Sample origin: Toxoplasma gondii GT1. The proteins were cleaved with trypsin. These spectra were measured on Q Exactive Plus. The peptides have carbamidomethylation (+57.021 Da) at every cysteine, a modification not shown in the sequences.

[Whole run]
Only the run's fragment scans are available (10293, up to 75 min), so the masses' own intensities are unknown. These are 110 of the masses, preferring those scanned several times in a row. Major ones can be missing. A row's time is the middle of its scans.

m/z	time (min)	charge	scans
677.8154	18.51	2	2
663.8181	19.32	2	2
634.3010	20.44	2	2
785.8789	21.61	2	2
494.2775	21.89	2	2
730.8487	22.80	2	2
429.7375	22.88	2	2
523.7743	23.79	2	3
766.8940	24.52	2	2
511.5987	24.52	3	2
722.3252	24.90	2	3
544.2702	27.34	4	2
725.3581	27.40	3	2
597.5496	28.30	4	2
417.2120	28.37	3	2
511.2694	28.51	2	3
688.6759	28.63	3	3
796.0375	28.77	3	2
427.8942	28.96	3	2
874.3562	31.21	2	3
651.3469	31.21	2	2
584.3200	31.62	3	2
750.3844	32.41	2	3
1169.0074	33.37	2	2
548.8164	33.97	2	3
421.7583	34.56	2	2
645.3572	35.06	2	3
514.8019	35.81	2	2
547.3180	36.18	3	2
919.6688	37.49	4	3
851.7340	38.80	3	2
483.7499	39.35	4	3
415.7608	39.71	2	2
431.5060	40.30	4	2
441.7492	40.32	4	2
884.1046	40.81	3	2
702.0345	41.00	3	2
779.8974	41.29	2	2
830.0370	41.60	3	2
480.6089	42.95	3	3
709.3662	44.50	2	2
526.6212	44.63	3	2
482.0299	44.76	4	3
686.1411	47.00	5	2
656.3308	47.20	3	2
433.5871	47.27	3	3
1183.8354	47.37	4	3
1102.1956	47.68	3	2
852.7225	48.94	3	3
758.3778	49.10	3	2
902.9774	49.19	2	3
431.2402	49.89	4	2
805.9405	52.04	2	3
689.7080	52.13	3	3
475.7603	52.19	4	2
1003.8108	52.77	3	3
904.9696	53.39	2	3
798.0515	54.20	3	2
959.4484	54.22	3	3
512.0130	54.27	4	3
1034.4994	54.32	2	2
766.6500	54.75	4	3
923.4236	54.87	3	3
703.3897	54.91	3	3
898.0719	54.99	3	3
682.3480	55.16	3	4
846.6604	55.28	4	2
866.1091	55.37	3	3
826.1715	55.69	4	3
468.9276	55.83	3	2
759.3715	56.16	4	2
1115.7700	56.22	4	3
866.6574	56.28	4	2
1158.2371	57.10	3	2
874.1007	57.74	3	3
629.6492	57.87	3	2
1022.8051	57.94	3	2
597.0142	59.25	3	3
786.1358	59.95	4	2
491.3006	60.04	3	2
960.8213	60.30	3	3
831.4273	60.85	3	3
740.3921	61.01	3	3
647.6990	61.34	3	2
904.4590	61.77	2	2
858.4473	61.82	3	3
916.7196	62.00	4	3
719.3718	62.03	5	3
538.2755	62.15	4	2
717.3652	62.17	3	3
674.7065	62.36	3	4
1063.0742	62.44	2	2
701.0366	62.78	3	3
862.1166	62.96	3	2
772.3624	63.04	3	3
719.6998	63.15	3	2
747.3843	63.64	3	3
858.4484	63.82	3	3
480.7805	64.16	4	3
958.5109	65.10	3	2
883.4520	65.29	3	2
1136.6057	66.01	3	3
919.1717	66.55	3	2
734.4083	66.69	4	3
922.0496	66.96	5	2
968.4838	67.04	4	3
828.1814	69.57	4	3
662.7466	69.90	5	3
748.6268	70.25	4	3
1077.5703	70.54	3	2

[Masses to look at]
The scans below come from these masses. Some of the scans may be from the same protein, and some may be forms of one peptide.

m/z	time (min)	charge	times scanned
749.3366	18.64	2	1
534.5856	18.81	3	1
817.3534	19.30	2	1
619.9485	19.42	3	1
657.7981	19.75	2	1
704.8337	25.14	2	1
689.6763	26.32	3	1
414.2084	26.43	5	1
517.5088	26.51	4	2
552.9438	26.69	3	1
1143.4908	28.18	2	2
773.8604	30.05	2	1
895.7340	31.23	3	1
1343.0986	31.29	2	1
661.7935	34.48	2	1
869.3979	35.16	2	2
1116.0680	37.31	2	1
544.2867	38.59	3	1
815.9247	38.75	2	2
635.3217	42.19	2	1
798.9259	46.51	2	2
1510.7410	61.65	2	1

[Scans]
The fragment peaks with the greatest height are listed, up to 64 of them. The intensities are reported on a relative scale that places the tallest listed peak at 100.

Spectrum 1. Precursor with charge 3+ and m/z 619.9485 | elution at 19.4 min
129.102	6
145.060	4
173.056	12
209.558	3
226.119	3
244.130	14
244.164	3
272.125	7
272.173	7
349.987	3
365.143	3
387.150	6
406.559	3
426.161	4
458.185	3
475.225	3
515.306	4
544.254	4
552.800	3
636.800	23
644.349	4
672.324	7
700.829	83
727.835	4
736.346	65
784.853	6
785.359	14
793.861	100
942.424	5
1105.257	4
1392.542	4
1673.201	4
Marked peaks: 272.173 = y(2) +PR | 515.306 = y(4) +SR | 644.349 = y(5) +E | 544.254 = y(9)^2+ | 636.800 = y(11)^2+ +GQ | 672.324 = y(12)^2+ +A | 700.829 = y(13)^2+ +G | 736.346 = y(14)^2+ +A | 793.861 = y(15)^2+ +D | 173.056 = b(2) +DG | 272.125 = b(3) +V | 387.150 = b(4) +D | 458.185 = b(5) +A | 942.424 = y(8)-NH3 | 727.835 = y(14)-NH3^2+ | 784.853 = y(15)-H2O^2+ | 785.359 = y(15)-NH3^2+ | 145.060 = a(2) | 244.130 = a(3)
ID: DGVDAGAGQQGEEESRPR - confident, 99%
Protein: C3H1-type domain-containing protein (TGGT1_247450, S7V119)

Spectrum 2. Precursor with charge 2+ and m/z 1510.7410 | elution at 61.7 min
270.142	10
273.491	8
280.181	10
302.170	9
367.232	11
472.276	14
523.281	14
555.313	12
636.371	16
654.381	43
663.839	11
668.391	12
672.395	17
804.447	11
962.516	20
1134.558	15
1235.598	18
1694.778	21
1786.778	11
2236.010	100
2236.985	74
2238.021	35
Marked peaks: 804.447 = y(8) | 962.516 = y(10) +SA | 1134.558 = y(12) +GD | 1235.598 = y(13) +T | 1694.778 = y(16) +SWW | 2236.010 = y(21) | 472.276 = b(5) | 672.395 = b(7) +SL | 367.232 = b(4)-H2O | 654.381 = b(7)-H2O | 302.170 = internal TLS
ID: AVTLSSLIPEAEDSWWTGDSASLDTAGIK - probable, 90%
Protein: Major surface antigen p30 (P13664)

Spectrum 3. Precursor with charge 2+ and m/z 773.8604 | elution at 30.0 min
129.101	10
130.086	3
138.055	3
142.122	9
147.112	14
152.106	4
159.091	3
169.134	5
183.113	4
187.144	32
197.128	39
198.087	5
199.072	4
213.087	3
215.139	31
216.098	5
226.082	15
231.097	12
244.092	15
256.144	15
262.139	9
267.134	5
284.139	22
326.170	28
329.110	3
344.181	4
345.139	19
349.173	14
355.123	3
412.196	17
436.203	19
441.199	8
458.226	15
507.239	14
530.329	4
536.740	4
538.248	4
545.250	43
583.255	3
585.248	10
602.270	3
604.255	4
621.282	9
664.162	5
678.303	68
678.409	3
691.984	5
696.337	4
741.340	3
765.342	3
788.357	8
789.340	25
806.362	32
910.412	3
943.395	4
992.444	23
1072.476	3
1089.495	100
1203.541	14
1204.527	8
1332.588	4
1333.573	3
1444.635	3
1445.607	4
Marked peaks: 147.112 = y(1) +K | 262.139 = y(2) +D | 349.173 = y(3) +S | 436.203 = y(4) +S | 507.239 = y(5) +A | 621.282 = y(6) +N | 678.303 = y(7) +G | 806.362 = y(8) +Q | 992.444 = y(9) +W | 1089.495 = y(10) +P | 545.250 = y(10)^2+ | 1203.541 = y(11) +N | 602.270 = y(11)^2+ | 1332.588 = y(12) +E | 215.139 = b(2) +LT | 344.181 = b(3) +E | 458.226 = b(4) +N | 129.101 = y(1)-H2O | 130.086 = y(1)-NH3 | 604.255 = y(6)-NH3 | 788.357 = y(8)-H2O | 789.340 = y(8)-NH3 | 1072.476 = y(10)-NH3 | 536.740 = y(10)-NH3^2+ | 197.128 = b(2)-H2O | 326.170 = b(3)-H2O | 441.199 = b(4)-NH3 | 538.248 = b(5)-NH3 | 187.144 = a(2) | 765.342 = precursor-NH3^2+ | 213.087 = internal TE-H2O | 216.098 = internal EN-CO | 226.082 = internal EN-H2O | 231.097 = internal TE | 244.092 = internal EN | 256.144 = internal PW-CO | 284.139 = internal PW | 345.139 = internal TEN | 412.196 = internal PWQ | 159.091 = immonium W
ID: LTENPWQGNASSDK - confident, 99%
Protein: Major surface antigen p30 (P13664)

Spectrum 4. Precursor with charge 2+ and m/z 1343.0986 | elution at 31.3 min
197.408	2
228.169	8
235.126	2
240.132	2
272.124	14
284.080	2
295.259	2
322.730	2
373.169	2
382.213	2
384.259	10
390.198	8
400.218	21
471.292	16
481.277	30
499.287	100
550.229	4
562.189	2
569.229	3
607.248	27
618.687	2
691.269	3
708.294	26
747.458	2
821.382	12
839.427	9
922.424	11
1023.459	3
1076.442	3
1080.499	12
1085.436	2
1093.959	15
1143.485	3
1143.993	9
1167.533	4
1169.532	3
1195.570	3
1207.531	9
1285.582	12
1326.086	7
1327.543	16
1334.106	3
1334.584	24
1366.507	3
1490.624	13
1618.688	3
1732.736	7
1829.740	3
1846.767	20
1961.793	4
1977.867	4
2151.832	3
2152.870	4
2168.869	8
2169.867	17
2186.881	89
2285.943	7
Marked peaks: 390.198 = y(3) +NEK | 550.229 = y(4) +C | 607.248 = y(5) +G | 708.294 = y(6) +T | 821.382 = y(7) +L | 922.424 = y(8) +T | 1023.459 = y(9) +T | 1080.499 = y(10) +G | 1167.533 = y(11) +S | 1327.543 = y(12) +C | 1490.624 = y(13) +Y | 1618.688 = y(14) +Q | 1732.736 = y(15) +N | 1846.767 = y(16) +N | 1961.793 = y(17) +D | 2186.881 = y(19) +PQ | 1093.959 = y(19)^2+ | 2285.943 = y(20) +V | 1143.485 = y(20)^2+ | 1207.531 = y(21)^2+ +K | 1285.582 = y(23)^2+ +GV | 272.124 = b(3) +DGV | 400.218 = b(4) +K | 499.287 = b(5) +V | 839.427 = b(8) +PQD | 1195.570 = b(11) +NNQ | 1977.867 = b(18) | 373.169 = y(3)-NH3 | 691.269 = y(6)-NH3 | 1829.740 = y(16)-NH3 | 2168.869 = y(19)-H2O | 2169.867 = y(19)-NH3 | 1085.436 = y(19)-NH3^2+ | 382.213 = b(4)-H2O | 481.277 = b(5)-H2O | 471.292 = a(5) | 1334.106 = precursor-H2O^2+ | 1334.584 = precursor-NH3^2+ | 228.169 = internal VK | 384.259 = internal GVKV | 569.229 = internal PQDNN | 1143.993 = y(20)^2+ isotope
ID: DGVKVPQDNNQYCSGTTLTGCNEK - confident, 99%
Protein: Major surface antigen p30 (P13664)

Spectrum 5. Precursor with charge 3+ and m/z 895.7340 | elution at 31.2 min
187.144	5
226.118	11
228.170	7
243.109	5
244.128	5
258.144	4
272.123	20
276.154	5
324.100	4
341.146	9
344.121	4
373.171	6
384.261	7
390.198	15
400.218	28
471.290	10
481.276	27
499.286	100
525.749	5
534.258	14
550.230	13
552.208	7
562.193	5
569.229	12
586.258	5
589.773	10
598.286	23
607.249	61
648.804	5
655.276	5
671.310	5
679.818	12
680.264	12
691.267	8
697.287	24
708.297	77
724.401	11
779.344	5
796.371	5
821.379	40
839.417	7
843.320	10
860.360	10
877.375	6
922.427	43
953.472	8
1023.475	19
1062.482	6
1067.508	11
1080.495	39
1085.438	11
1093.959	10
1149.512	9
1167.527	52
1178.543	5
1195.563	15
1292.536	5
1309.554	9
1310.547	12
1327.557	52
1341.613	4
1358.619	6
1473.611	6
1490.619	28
Same neutral mass as scan 4, at another charge and at about the same time. The peaks in common include that scan's y(7), y(8), y(9), y(10), y(11), y(12), y(13) and y(19)^2+.
Marked peaks: 276.154 = y(2) +EK | 390.198 = y(3) +N | 550.230 = y(4) +C | 607.249 = y(5) +G | 708.297 = y(6) +T | 821.379 = y(7) +L | 922.427 = y(8) +T | 1023.475 = y(9) +T | 1080.495 = y(10) +G | 1167.527 = y(11) +S | 1327.557 = y(12) +C | 1490.619 = y(13) +Y | 1093.959 = y(19)^2+ | 272.123 = b(3) +DGV | 400.218 = b(4) +K | 499.286 = b(5) +V | 724.401 = b(7) +PQ | 839.417 = b(8) +D | 953.472 = b(9) +N | 1067.508 = b(10) +N | 534.258 = b(10)^2+ | 1195.563 = b(11) +Q | 598.286 = b(11)^2+ | 1358.619 = b(12) +Y | 679.818 = b(12)^2+ | 258.144 = y(2)-H2O | 373.171 = y(3)-NH3 | 691.267 = y(6)-NH3 | 1062.482 = y(10)-H2O | 1149.512 = y(11)-H2O | 1309.554 = y(12)-H2O | 655.276 = y(12)-H2O^2+ | 1085.438 = y(19)-NH3^2+ | 481.276 = b(5)-H2O | 525.749 = b(10)-NH3^2+ | 1178.543 = b(11)-NH3 | 589.773 = b(11)-NH3^2+ | 1341.613 = b(12)-NH3 | 671.310 = b(12)-NH3^2+ | 244.128 = a(3) | 471.290 = a(5) | 226.118 = internal PQ | 228.170 = internal VK | 243.109 = internal NQ | 324.100 = internal YC | 341.146 = internal PQD | 344.121 = internal DNN | 384.261 = internal GVKV | 569.229 = internal PQDNN | 697.287 = internal PQDNNQ | 1310.547 = y(12)-H2O isotope
ID: DGVKVPQDNNQYCSGTTLTGCNEK - confident, 99%
Protein: Major surface antigen p30 (P13664)

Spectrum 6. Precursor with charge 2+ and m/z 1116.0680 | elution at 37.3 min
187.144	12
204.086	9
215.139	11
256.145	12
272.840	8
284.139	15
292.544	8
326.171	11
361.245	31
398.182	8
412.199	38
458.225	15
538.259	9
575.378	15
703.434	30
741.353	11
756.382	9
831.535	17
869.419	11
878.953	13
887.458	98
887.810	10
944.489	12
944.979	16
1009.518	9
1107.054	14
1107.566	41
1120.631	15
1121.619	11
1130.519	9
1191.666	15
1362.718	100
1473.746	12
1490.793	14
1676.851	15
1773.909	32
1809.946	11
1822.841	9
Relative to scan 3, the neutral mass is about 684.42 Da heavier. Recurring here: scan 3's b(2) and b(4). Shifted by that mass: that scan's y(1) to 831.535 (y(8) here), y(4) to 1120.631 (y(11) here), y(5) to 1191.666 (y(12) here), y(7) to 1362.718 (y(14) here), y(8) to 1490.793 (y(15) here).
Marked peaks: 361.245 = y(3) +TIK | 575.378 = y(5) +TL | 703.434 = y(7) +GA | 831.535 = y(8) +K | 1120.631 = y(11) +SSD | 1191.666 = y(12) +A | 1362.718 = y(14) +GN | 1490.793 = y(15) +Q | 1676.851 = y(16) +W | 1773.909 = y(17) +P | 887.458 = y(17)^2+ | 944.489 = y(18)^2+ +N | 215.139 = b(2) +LT | 458.225 = b(4) +EN | 741.353 = b(6) +PW | 869.419 = b(7) +Q | 1473.746 = y(15)-NH3 | 878.953 = y(17)-NH3^2+ | 326.171 = b(3)-H2O | 538.259 = b(5)-NH3 | 187.144 = a(2) | 1107.054 = precursor-H2O^2+ | 1107.566 = precursor-NH3^2+ | 256.145 = internal PW-CO | 284.139 = internal PW | 398.182 = internal NPW | 412.199 = internal PWQ
ID: LTENPWQGNASSDKGATLTIK - confident, 99%
Protein: Major surface antigen p30 (P13664)

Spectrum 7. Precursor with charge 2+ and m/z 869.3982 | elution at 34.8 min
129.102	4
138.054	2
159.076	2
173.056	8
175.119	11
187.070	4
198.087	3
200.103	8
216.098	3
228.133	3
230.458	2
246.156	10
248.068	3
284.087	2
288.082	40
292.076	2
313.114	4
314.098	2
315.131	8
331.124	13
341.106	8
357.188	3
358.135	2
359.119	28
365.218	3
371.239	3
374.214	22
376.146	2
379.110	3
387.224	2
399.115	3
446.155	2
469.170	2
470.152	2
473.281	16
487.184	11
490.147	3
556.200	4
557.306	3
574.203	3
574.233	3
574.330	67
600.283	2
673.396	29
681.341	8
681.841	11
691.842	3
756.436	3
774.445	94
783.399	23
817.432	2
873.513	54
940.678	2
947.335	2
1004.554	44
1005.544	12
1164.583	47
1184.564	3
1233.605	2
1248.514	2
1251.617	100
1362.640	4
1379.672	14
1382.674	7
Marked peaks: 175.119 = y(1) +R | 246.156 = y(2) +A | 374.214 = y(3) +Q | 473.281 = y(4) +V | 574.330 = y(5) +T | 673.396 = y(6) +V | 774.445 = y(7) +T | 873.513 = y(8) +V | 1004.554 = y(9) +M | 1164.583 = y(10) +C | 1251.617 = y(11) +S | 1379.672 = y(12) +Q | 173.056 = b(2) +GD | 288.082 = b(3) +D | 359.119 = b(4) +A | 574.203 = b(6) +QS | 357.188 = y(3)-NH3 | 557.306 = y(5)-NH3 | 756.436 = y(7)-H2O | 1233.605 = y(11)-H2O | 1362.640 = y(12)-NH3 | 681.341 = y(12)-H2O^2+ | 341.106 = b(4)-H2O | 469.170 = b(5)-H2O | 470.152 = b(5)-NH3 | 556.200 = b(6)-H2O | 331.124 = a(4) | 159.076 = internal DA-CO | 187.070 = internal DA | 198.087 = internal QS-H2O | 200.103 = internal AQ | 216.098 = internal QS | 228.133 = internal VQ | 248.068 = internal SC | 292.076 = internal CM | 315.131 = internal DAQ | 379.110 = internal SCM | 681.841 = y(12)-H2O^2+ isotope
ID: GDDAQSCMVTVTVQAR - confident, 99%
Protein: Major surface antigen p30 (P13664)

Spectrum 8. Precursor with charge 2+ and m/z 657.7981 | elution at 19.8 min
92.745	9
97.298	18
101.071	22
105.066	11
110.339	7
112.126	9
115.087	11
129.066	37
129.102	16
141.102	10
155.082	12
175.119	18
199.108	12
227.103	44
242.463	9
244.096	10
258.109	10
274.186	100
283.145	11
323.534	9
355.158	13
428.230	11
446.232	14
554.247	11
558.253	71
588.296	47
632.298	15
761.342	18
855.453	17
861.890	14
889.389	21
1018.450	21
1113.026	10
Marked peaks: 175.119 = y(1) +R | 274.186 = y(2) +V | 446.232 = y(4) +GD | 632.298 = y(6) +AD | 761.342 = y(7) +E | 889.389 = y(8) +Q | 1018.450 = y(9) +E | 558.253 = y(10)^2+ +P | 129.066 = b(2) +AG | 554.247 = b(6) | 428.230 = y(4)-H2O | 101.071 = a(2) | 199.108 = internal PE-CO | 227.103 = internal PE | 258.109 = internal EQ | 355.158 = internal PEQ
ID: AGAPEQEADGDVR - confident, 99%
Protein: SWI2/SNF2-containing protein RAD16 (TGGT1_226440, S7UXH9)

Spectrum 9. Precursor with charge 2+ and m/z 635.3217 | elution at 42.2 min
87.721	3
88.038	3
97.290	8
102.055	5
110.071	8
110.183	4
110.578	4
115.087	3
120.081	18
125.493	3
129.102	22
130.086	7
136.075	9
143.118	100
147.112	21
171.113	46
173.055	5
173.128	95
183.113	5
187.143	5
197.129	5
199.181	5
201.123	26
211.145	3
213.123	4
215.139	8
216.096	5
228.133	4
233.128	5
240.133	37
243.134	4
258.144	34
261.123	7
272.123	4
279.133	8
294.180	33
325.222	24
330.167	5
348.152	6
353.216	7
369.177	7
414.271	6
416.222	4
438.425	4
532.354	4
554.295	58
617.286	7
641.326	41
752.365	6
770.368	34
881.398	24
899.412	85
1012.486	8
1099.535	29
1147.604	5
Marked peaks: 147.112 = y(1) +K | 294.180 = y(2) +F | 554.295 = y(4) +PY | 641.326 = y(5) +S | 770.368 = y(6) +E | 899.412 = y(7) +E | 1012.486 = y(8) +I | 1099.535 = y(9) +S | 171.113 = b(2) +GL | 258.144 = b(3) +S | 129.102 = y(1)-H2O | 130.086 = y(1)-NH3 | 752.365 = y(6)-H2O | 881.398 = y(7)-H2O | 240.133 = b(3)-H2O | 353.216 = b(4)-H2O | 143.118 = a(2) | 173.128 = internal LS-CO | 183.113 = internal LS-H2O | 201.123 = internal LS | 215.139 = internal IE-CO | 233.128 = internal PY-CO | 243.134 = internal IE | 261.123 = internal PY | 330.167 = internal SIE | 348.152 = internal SPY | 102.055 = immonium E | 120.081 = immonium F | 136.075 = immonium Y
ID: GLSIEESPYFK - confident, 99%
Protein: Hexose transporter 1 (GT1, Q8MUM2)

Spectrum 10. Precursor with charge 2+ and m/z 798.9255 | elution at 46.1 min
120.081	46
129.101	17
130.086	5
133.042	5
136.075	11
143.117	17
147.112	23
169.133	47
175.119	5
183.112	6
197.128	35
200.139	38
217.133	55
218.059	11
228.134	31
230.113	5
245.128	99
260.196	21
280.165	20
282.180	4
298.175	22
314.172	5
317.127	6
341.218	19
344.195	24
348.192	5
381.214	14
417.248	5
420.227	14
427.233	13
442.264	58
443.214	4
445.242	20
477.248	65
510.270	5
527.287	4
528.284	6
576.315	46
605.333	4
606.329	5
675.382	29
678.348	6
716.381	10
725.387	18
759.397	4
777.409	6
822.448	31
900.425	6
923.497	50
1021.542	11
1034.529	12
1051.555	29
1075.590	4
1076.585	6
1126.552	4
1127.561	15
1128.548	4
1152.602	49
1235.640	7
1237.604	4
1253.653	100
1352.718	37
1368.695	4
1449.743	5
Marked peaks: 147.112 = y(1) +K | 260.196 = y(2) +I | 420.227 = y(3) +C | 477.248 = y(4) +G | 576.315 = y(5) +V | 675.382 = y(6) +V | 822.448 = y(7) +F | 923.497 = y(8) +T | 1051.555 = y(9) +Q | 1152.602 = y(10) +T | 1253.653 = y(11) +T | 1352.718 = y(12) +V | 725.387 = y(13)^2+ +P | 245.128 = b(2) +FP | 344.195 = b(3) +V | 445.242 = b(4) +T | 1021.542 = b(9) | 129.101 = y(1)-H2O | 130.086 = y(1)-NH3 | 1034.529 = y(9)-NH3 | 1235.640 = y(11)-H2O | 716.381 = y(13)-H2O^2+ | 427.233 = b(4)-H2O | 528.284 = b(5)-H2O | 217.133 = a(2) | 417.248 = a(4) | 169.133 = internal PV-CO | 197.128 = internal PV | 218.059 = internal GC | 230.113 = internal TQ | 280.165 = internal PVT-H2O | 298.175 = internal PVT | 317.127 = internal VGC | 348.192 = internal TFV | 120.081 = immonium F | 133.042 = immonium C(cam)
ID: FPVTTQTFVVGCIK - confident, 99%
Protein: Major surface antigen p30 (P13664)

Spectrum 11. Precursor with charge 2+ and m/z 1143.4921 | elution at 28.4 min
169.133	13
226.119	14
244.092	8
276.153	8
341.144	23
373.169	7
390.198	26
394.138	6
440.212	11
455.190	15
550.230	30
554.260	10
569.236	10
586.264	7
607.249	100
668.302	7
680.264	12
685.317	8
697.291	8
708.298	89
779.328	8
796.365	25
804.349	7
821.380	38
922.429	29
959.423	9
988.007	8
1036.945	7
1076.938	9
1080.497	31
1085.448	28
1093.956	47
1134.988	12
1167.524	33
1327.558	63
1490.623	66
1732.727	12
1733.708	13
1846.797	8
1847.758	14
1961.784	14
Against scan 5, this peptide measures about 399.21 Da lighter. The peaks in common include scan 5's y(6), y(7), y(8), y(10), y(11), y(12), y(13) and y(19)^2+. Shifted by that mass: that scan's b(8) to 440.212 (b(4) here), b(9) to 554.260 (b(5) here), b(10) to 668.302 (b(6) here), b(11) to 796.365 (b(7) here), b(12) to 959.423 (b(8) here).
Marked peaks: 276.153 = y(2) +EK | 390.198 = y(3) +N | 550.230 = y(4) +C | 607.249 = y(5) +G | 708.298 = y(6) +T | 821.380 = y(7) +L | 922.429 = y(8) +T | 1080.497 = y(10) +GT | 1167.524 = y(11) +S | 1327.558 = y(12) +C | 1490.623 = y(13) +Y | 1732.727 = y(15) +NQ | 1961.784 = y(17) +DN | 1093.956 = y(19)^2+ +PQ | 440.212 = b(4) | 554.260 = b(5) +N | 668.302 = b(6) +N | 796.365 = b(7) +Q | 959.423 = b(8) +Y | 373.169 = y(3)-NH3 | 804.349 = y(7)-NH3 | 1085.448 = y(19)-NH3^2+ | 779.328 = b(7)-NH3 | 169.133 = a(2) | 1134.988 = precursor-NH3^2+ | 226.119 = internal PQ | 244.092 = internal QD | 341.144 = internal PQD | 455.190 = internal PQDN | 697.291 = internal PQDNNQ
ID: VPQDNNQYCSGTTLTGCNEK - confident, 99%
Protein: Major surface antigen p30 (P13664)

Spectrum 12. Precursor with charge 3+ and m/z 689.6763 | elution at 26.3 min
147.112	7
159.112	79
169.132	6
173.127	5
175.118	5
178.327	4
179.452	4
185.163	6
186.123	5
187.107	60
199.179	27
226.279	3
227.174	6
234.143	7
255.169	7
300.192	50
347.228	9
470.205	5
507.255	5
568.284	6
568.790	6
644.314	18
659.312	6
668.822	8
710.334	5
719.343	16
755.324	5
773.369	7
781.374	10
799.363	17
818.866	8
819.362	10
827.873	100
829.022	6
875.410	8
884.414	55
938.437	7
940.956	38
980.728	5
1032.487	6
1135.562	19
Marked peaks: 147.112 = y(1) +K | 347.228 = y(3) +TV | 507.255 = y(4) +C | 644.314 = y(5) +H | 781.374 = y(6) +H | 1135.562 = y(9) +PEK | 568.284 = y(9)^2+ | 668.822 = y(12)^2+ +GGS | 719.343 = y(13)^2+ +T | 799.363 = y(14)^2+ +C | 827.873 = y(15)^2+ +G | 884.414 = y(16)^2+ +I | 940.956 = y(17)^2+ +I | 187.107 = b(2) +SV | 300.192 = b(3) +I | 710.334 = y(13)-H2O^2+ | 818.866 = y(15)-H2O^2+ | 819.362 = y(15)-NH3^2+ | 875.410 = y(16)-H2O^2+ | 159.112 = a(2) | 199.179 = internal II-CO | 227.174 = internal II | 568.790 = y(9)^2+ isotope
ID: SVIIGCTGGSPEKHHCTVK - confident, 99%
Protein: Major surface antigen p30 (P13664)

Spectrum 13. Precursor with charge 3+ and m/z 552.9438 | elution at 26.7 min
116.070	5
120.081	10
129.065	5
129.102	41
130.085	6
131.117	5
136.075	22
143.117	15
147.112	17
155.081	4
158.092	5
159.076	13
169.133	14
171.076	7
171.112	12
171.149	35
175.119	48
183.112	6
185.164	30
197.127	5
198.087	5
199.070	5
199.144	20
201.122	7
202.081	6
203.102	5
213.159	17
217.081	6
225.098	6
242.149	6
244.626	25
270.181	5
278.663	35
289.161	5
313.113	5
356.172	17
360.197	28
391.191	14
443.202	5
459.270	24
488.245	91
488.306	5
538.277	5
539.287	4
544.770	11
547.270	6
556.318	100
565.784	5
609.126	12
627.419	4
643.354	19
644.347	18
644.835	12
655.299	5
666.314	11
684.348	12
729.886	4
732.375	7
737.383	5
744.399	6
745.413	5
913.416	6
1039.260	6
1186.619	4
Marked peaks: 175.119 = y(1) +R | 360.197 = y(3) +GQ | 459.270 = y(4) +V | 556.318 = y(5) +P | 278.663 = y(5)^2+ | 643.354 = y(6) +S | 744.399 = y(7) +T | 356.172 = b(3) +AFH | 443.202 = b(4) +S | 684.348 = b(6) +LQ | 913.416 = b(9) +GGD | 158.092 = y(1)-NH3 | 539.287 = y(5)-NH3 | 538.277 = b(5)-H2O | 391.191 = b(8)-NH3^2+ | 547.270 = precursor-NH3^3+ | 120.081 = immonium F
ID: AFHSLQGGDTSPVGQR - confident, 99%
Protein: ELMO/CED-12 family protein (TGGT1_253000, S7W2A8)

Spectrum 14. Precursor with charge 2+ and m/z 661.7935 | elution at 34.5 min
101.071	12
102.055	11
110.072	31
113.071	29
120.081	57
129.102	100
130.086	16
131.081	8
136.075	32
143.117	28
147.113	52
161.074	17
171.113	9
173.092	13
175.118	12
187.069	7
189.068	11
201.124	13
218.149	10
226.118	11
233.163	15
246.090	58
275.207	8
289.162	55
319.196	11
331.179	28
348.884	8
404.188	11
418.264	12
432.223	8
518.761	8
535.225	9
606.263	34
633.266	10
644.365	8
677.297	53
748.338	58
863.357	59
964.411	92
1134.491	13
Marked peaks: 175.118 = y(1) +R | 289.162 = y(3) +GG | 404.188 = y(4) +N[Deamidated] | 535.225 = y(5) +M | 606.263 = y(6) +A | 677.297 = y(7) +A | 748.338 = y(8) +A | 863.357 = y(9) +D | 964.411 = y(10) +T | 189.068 = b(2) +GM | 246.090 = b(3) +G | 161.074 = a(2) | 143.117 = internal GL-CO | 171.113 = internal GL | 187.069 = internal DA
ID: GMGLTDAAAMN[Deamidated]GGR - confident, 99%
Protein: Hexose transporter 1 (GT1, Q8MUM2)

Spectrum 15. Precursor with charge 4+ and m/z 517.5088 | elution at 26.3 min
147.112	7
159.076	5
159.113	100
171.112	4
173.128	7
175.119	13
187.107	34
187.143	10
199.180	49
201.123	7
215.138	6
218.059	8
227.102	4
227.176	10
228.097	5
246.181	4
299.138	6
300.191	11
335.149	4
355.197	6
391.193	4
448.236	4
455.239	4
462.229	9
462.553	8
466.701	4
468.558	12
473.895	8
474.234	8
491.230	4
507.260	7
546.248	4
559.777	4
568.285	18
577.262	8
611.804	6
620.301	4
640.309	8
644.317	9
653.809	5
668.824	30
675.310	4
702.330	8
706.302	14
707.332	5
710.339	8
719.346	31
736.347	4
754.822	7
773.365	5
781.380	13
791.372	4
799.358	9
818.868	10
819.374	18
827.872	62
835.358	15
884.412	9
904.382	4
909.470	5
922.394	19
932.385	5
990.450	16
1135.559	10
Same neutral mass as scan 12, at another charge and at about the same time. Recurring here: scan 12's y(6), y(9), y(9)^2+, y(12)^2+, y(13)^2+, y(14)^2+, y(15)^2+ and y(16)^2+.
Marked peaks: 147.112 = y(1) +K | 246.181 = y(2) +V | 507.260 = y(4) +CT | 644.317 = y(5) +H | 781.380 = y(6) +H | 391.193 = y(6)^2+ | 909.470 = y(7) +K | 455.239 = y(7)^2+ | 1135.559 = y(9) +PE | 568.285 = y(9)^2+ | 611.804 = y(10)^2+ +S | 640.309 = y(11)^2+ +G | 668.824 = y(12)^2+ +G | 719.346 = y(13)^2+ +T | 799.358 = y(14)^2+ +C | 827.872 = y(15)^2+ +G | 884.412 = y(16)^2+ +I | 187.107 = b(2) +SV | 300.191 = b(3) +I | 559.777 = y(9)-NH3^2+ | 710.339 = y(13)-H2O^2+ | 818.868 = y(15)-H2O^2+ | 159.113 = a(2) | 159.076 = internal TG | 171.112 = internal IG | 173.128 = internal TV-CO | 199.180 = internal II-CO | 201.123 = internal TV | 218.059 = internal GC | 227.102 = internal PE | 227.176 = internal II | 355.197 = internal PEK | 819.374 = y(15)-H2O^2+ isotope
ID: SVIIGCTGGSPEKHHCTVK - confident, 99%
Protein: Major surface antigen p30 (P13664)

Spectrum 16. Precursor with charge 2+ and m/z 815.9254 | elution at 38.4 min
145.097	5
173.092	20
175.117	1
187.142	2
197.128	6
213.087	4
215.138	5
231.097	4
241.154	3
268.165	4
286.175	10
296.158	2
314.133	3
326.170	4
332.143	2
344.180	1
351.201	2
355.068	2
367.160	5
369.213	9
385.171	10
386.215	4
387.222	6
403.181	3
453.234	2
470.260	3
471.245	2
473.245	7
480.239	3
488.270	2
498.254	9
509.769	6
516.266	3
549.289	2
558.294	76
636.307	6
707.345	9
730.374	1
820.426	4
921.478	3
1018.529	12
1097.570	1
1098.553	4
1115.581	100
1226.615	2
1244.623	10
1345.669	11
Marked peaks: 175.117 = y(1) +R | 386.215 = y(3) +PN | 473.245 = y(4) +S | 636.307 = y(5) +Y | 707.345 = y(6) +A | 820.426 = y(7) +L | 921.478 = y(8) +T | 1018.529 = y(9) +P | 509.769 = y(9)^2+ | 1115.581 = y(10) +P | 558.294 = y(10)^2+ | 1244.623 = y(11) +E | 1345.669 = y(12) +T | 173.092 = b(2) +TA | 286.175 = b(3) +L | 387.222 = b(4) +T | 516.266 = b(5) +E | 1097.570 = y(10)-H2O | 1098.553 = y(10)-NH3 | 549.289 = y(10)-H2O^2+ | 1226.615 = y(11)-H2O | 268.165 = b(3)-H2O | 369.213 = b(4)-H2O | 498.254 = b(5)-H2O | 145.097 = a(2) | 488.270 = a(5) | 187.142 = internal LT-CO | 197.128 = internal LT-H2O | 213.087 = internal TE-H2O | 215.138 = internal LT | 231.097 = internal TE | 296.158 = internal PPT | 326.170 = internal LTE-H2O | 344.180 = internal LTE
ID: TALTEPPTLAYSPNR - confident, 99%
Protein: Major surface antigen p30 (P13664)

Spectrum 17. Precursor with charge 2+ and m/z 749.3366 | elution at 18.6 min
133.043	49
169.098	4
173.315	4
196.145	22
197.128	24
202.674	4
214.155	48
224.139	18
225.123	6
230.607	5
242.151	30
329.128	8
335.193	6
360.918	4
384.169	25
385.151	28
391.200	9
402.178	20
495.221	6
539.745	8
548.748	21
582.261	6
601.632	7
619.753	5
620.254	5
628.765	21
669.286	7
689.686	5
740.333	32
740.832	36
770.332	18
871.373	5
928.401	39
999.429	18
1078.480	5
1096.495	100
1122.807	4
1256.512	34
Marked peaks: 335.193 = y(3) +TSK | 495.221 = y(4) +C | 582.261 = y(5) +S | 669.286 = y(6) +S | 770.332 = y(7) +T | 871.373 = y(8) +T | 928.401 = y(9) +G | 999.429 = y(10) +A | 1096.495 = y(11) +P | 548.748 = y(11)^2+ | 1256.512 = y(12) +C | 628.765 = y(12)^2+ | 242.151 = b(2) +QI | 402.178 = b(3) +C | 1078.480 = y(11)-H2O | 539.745 = y(11)-H2O^2+ | 619.753 = y(12)-H2O^2+ | 620.254 = y(12)-NH3^2+ | 224.139 = b(2)-H2O | 225.123 = b(2)-NH3 | 384.169 = b(3)-H2O | 385.151 = b(3)-NH3 | 214.155 = a(2) | 740.333 = precursor-H2O^2+ | 740.832 = precursor-NH3^2+ | 169.098 = internal PA | 329.128 = internal CPA | 133.043 = immonium C(cam)
ID: QICPAGTTSSCTSK - confident, 99%
Protein: Major surface antigen p30 (P13664)

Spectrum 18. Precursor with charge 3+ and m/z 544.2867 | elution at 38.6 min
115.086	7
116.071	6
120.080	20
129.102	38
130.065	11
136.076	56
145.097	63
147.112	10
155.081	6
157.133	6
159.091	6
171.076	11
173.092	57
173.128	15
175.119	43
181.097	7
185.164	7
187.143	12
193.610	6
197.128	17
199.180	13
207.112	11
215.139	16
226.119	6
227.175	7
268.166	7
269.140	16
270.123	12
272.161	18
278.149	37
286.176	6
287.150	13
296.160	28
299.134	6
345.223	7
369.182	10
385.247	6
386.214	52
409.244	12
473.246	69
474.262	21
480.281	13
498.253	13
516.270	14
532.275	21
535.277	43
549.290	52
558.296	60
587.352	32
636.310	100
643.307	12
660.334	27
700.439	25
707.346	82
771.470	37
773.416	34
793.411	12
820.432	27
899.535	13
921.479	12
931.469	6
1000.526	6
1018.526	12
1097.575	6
Same neutral mass as scan 16, in a different charge state and at about the same time. The peaks in common include that scan's y(3), y(4), y(5), y(6), y(7), y(8), y(9) and y(10)^2+.
Marked peaks: 175.119 = y(1) +R | 386.214 = y(3) +PN | 193.610 = y(3)^2+ | 473.246 = y(4) +S | 636.310 = y(5) +Y | 707.346 = y(6) +A | 820.432 = y(7) +L | 921.479 = y(8) +T | 1018.526 = y(9) +P | 558.296 = y(10)^2+ +P | 173.092 = b(2) +TA | 286.176 = b(3) +L | 516.270 = b(5) +TE | 1000.526 = y(9)-H2O | 1097.575 = y(10)-H2O | 549.290 = y(10)-H2O^2+ | 155.081 = b(2)-H2O | 268.166 = b(3)-H2O | 498.253 = b(5)-H2O | 793.411 = b(8)-H2O | 145.097 = a(2) | 187.143 = internal LT-CO | 197.128 = internal LT-H2O | 215.139 = internal LT | 278.149 = internal PPT-H2O | 296.160 = internal PPT | 299.134 = internal SPN | 409.244 = internal PPTL | 480.281 = internal PPTLA | 136.076 = immonium Y
ID: TALTEPPTLAYSPNR - confident, 99%
Protein: Major surface antigen p30 (P13664)

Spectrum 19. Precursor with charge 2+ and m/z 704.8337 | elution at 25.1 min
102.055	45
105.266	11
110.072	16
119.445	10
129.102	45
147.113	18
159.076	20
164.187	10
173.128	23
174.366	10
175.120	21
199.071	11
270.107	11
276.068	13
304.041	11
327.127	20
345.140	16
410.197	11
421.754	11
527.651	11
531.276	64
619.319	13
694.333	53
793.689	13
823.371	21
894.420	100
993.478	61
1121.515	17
Marked peaks: 147.113 = y(1) +K | 531.276 = y(5) | 694.333 = y(6) +Y | 823.371 = y(7) +E | 894.420 = y(8) +A | 993.478 = y(9) +V | 159.076 = b(2) +AS | 345.140 = b(4) +EG | 129.102 = y(1)-H2O | 270.107 = b(3)-H2O | 327.127 = b(4)-H2O | 102.055 = immonium E
ID: ASEGAVAEYPTGEK - confident, 99%
Protein: Uncharacterized protein (TGGT1_215710, S7VYV6)

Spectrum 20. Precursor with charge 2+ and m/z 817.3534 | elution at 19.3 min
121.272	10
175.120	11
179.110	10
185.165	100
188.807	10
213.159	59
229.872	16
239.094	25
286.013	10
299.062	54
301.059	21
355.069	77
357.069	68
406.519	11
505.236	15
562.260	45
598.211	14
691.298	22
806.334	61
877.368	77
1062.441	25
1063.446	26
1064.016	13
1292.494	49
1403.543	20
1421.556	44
Marked peaks: 175.120 = y(1) +R | 505.236 = y(5) | 562.260 = y(6) +G | 691.298 = y(7) +E | 806.334 = y(8) +D | 877.368 = y(9) +A | 1062.441 = y(11) +GQ | 1292.494 = y(13) +DD | 1421.556 = y(14) +E | 213.159 = b(2) +IV | 1403.543 = y(14)-H2O | 185.165 = a(2) | 1063.446 = y(11) isotope
ID: IVEDDGQADEGGGSER - confident, 99%
Protein: Transmembrane protein (TGGT1_294050, A0A125YPH6)

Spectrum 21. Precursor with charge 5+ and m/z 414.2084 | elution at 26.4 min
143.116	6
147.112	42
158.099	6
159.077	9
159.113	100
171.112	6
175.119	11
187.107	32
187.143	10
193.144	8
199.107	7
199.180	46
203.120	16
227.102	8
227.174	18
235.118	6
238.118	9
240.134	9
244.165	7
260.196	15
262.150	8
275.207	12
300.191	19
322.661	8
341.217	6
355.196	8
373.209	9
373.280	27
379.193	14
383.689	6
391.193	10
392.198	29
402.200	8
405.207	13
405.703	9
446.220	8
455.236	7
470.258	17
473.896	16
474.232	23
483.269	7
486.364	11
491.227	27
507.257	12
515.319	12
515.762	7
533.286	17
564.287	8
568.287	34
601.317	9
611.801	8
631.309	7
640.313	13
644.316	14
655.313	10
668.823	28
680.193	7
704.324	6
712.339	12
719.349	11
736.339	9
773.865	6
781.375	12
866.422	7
The same neutral mass as scan 15, in a different charge state and at about the same time. Recurring here: scan 15's y(6), y(6)^2+, y(7)^2+, y(9)^2+, y(10)^2+, y(11)^2+, y(12)^2+ and y(13)^2+.
Marked peaks: 147.112 = y(1) +K | 507.257 = y(4) +CTV | 644.316 = y(5) +H | 322.661 = y(5)^2+ | 781.375 = y(6) +H | 391.193 = y(6)^2+ | 455.236 = y(7)^2+ +K | 568.287 = y(9)^2+ +PE | 379.193 = y(9)^3+ | 611.801 = y(10)^2+ +S | 640.313 = y(11)^2+ +G | 668.823 = y(12)^2+ +G | 446.220 = y(12)^3+ | 719.349 = y(13)^2+ +T | 187.107 = b(2) +SV | 300.191 = b(3) +I | 631.309 = y(11)-H2O^2+ | 159.113 = a(2) | 143.116 = internal IG-CO | 159.077 = internal TG | 171.112 = internal IG | 199.107 = internal PE-CO | 199.180 = internal II-CO | 227.102 = internal PE | 227.174 = internal II | 355.196 = internal PEK
ID: SVIIGCTGGSPEKHHCTVK - confident, 99%
Protein: Major surface antigen p30 (P13664)

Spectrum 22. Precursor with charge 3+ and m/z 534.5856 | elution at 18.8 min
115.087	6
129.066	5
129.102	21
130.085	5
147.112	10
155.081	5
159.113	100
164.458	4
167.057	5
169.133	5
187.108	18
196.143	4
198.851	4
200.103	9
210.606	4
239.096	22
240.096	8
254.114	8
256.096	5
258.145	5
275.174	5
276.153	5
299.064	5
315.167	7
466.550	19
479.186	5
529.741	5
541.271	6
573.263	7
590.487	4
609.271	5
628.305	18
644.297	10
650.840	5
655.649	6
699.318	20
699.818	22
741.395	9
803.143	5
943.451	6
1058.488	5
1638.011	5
Marked peaks: 147.112 = y(1) +K | 275.174 = y(2) +Q | 541.271 = y(4) +HE | 628.305 = y(5) +S | 741.395 = y(6) +L | 943.451 = y(8) +SD | 1058.488 = y(9) +D | 529.741 = y(9)^2+ | 573.263 = y(10)^2+ +S | 644.297 = y(12)^2+ +AA | 187.108 = b(2) +SV | 315.167 = b(3) +Q | 129.102 = y(1)-H2O | 130.085 = y(1)-NH3 | 258.145 = y(2)-NH3 | 699.318 = y(13)-H2O^2+ | 699.818 = y(13)-NH3^2+ | 159.113 = a(2) | 200.103 = internal QA
ID: SVQAASDSDLSHEQK - confident, 99%
Protein: CDP-diacylglycerol--inositol 3-phosphatidyltransferase (TGGT1_207710, A0A125YYB1)

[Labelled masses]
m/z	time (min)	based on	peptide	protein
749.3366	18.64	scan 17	QICPAGTTSSCTSK	Major surface antigen p30 (P13664)
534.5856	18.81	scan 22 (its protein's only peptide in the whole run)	SVQAASDSDLSHEQK	CDP-diacylglycerol--inositol 3-phosphatidyltransferase (A0A125YYB1) (rests on one peptide)
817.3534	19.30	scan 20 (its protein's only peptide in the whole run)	IVEDDGQADEGGGSER	Transmembrane protein (A0A125YPH6) (rests on one peptide)
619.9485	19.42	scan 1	DGVDAGAGQQGEEESRPR	C3H1-type domain-containing protein (S7V119)
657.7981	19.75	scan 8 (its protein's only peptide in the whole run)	AGAPEQEADGDVR	SWI2/SNF2-containing protein RAD16 (S7UXH9) (rests on one peptide)
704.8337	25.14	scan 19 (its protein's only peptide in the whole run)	ASEGAVAEYPTGEK	Uncharacterized protein (S7VYV6) (rests on one peptide)
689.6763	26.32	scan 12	SVIIGCTGGSPEKHHCTVK	Major surface antigen p30 (P13664)
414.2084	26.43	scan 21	SVIIGCTGGSPEKHHCTVK	Major surface antigen p30 (P13664)
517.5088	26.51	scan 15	SVIIGCTGGSPEKHHCTVK	Major surface antigen p30 (P13664)
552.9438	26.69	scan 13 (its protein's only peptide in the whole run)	AFHSLQGGDTSPVGQR	ELMO/CED-12 family protein (S7W2A8) (rests on one peptide)
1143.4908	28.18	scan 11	VPQDNNQYCSGTTLTGCNEK	Major surface antigen p30 (P13664)
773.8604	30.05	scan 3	LTENPWQGNASSDK	Major surface antigen p30 (P13664)
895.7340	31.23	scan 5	DGVKVPQDNNQYCSGTTLTGCNEK	Major surface antigen p30 (P13664)
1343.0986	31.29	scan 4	DGVKVPQDNNQYCSGTTLTGCNEK	Major surface antigen p30 (P13664)
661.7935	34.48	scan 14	GMGLTDAAAMN[Deamidated]GGR	GT1
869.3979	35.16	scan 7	GDDAQSCMVTVTVQAR	Major surface antigen p30 (P13664)
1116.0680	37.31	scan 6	LTENPWQGNASSDKGATLTIK	Major surface antigen p30 (P13664)
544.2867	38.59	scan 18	TALTEPPTLAYSPNR	Major surface antigen p30 (P13664)
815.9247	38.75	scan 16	TALTEPPTLAYSPNR	Major surface antigen p30 (P13664)
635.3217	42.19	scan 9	GLSIEESPYFK	GT1
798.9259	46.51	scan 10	FPVTTQTFVVGCIK	Major surface antigen p30 (P13664)
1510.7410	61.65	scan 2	AVTLSSLIPEAEDSWWTGDSASLDTAGIK	Major surface antigen p30 (P13664)

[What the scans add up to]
- Scans 2, 3, 4, 5, 6, 7, 10, 11, 12, 15, 16, 17, 18 and 21: 10 peptides of Major surface antigen p30 (P13664). These scans cover residues 85-142, 150-179, 218-241, 250-270 and 280-298 of its 336 residues.
- Scans 9 and 14: 2 peptides of Hexose transporter 1 (GT1, Q8MUM2). These scans cover residues 495-505 and 542-555 of its 568 residues.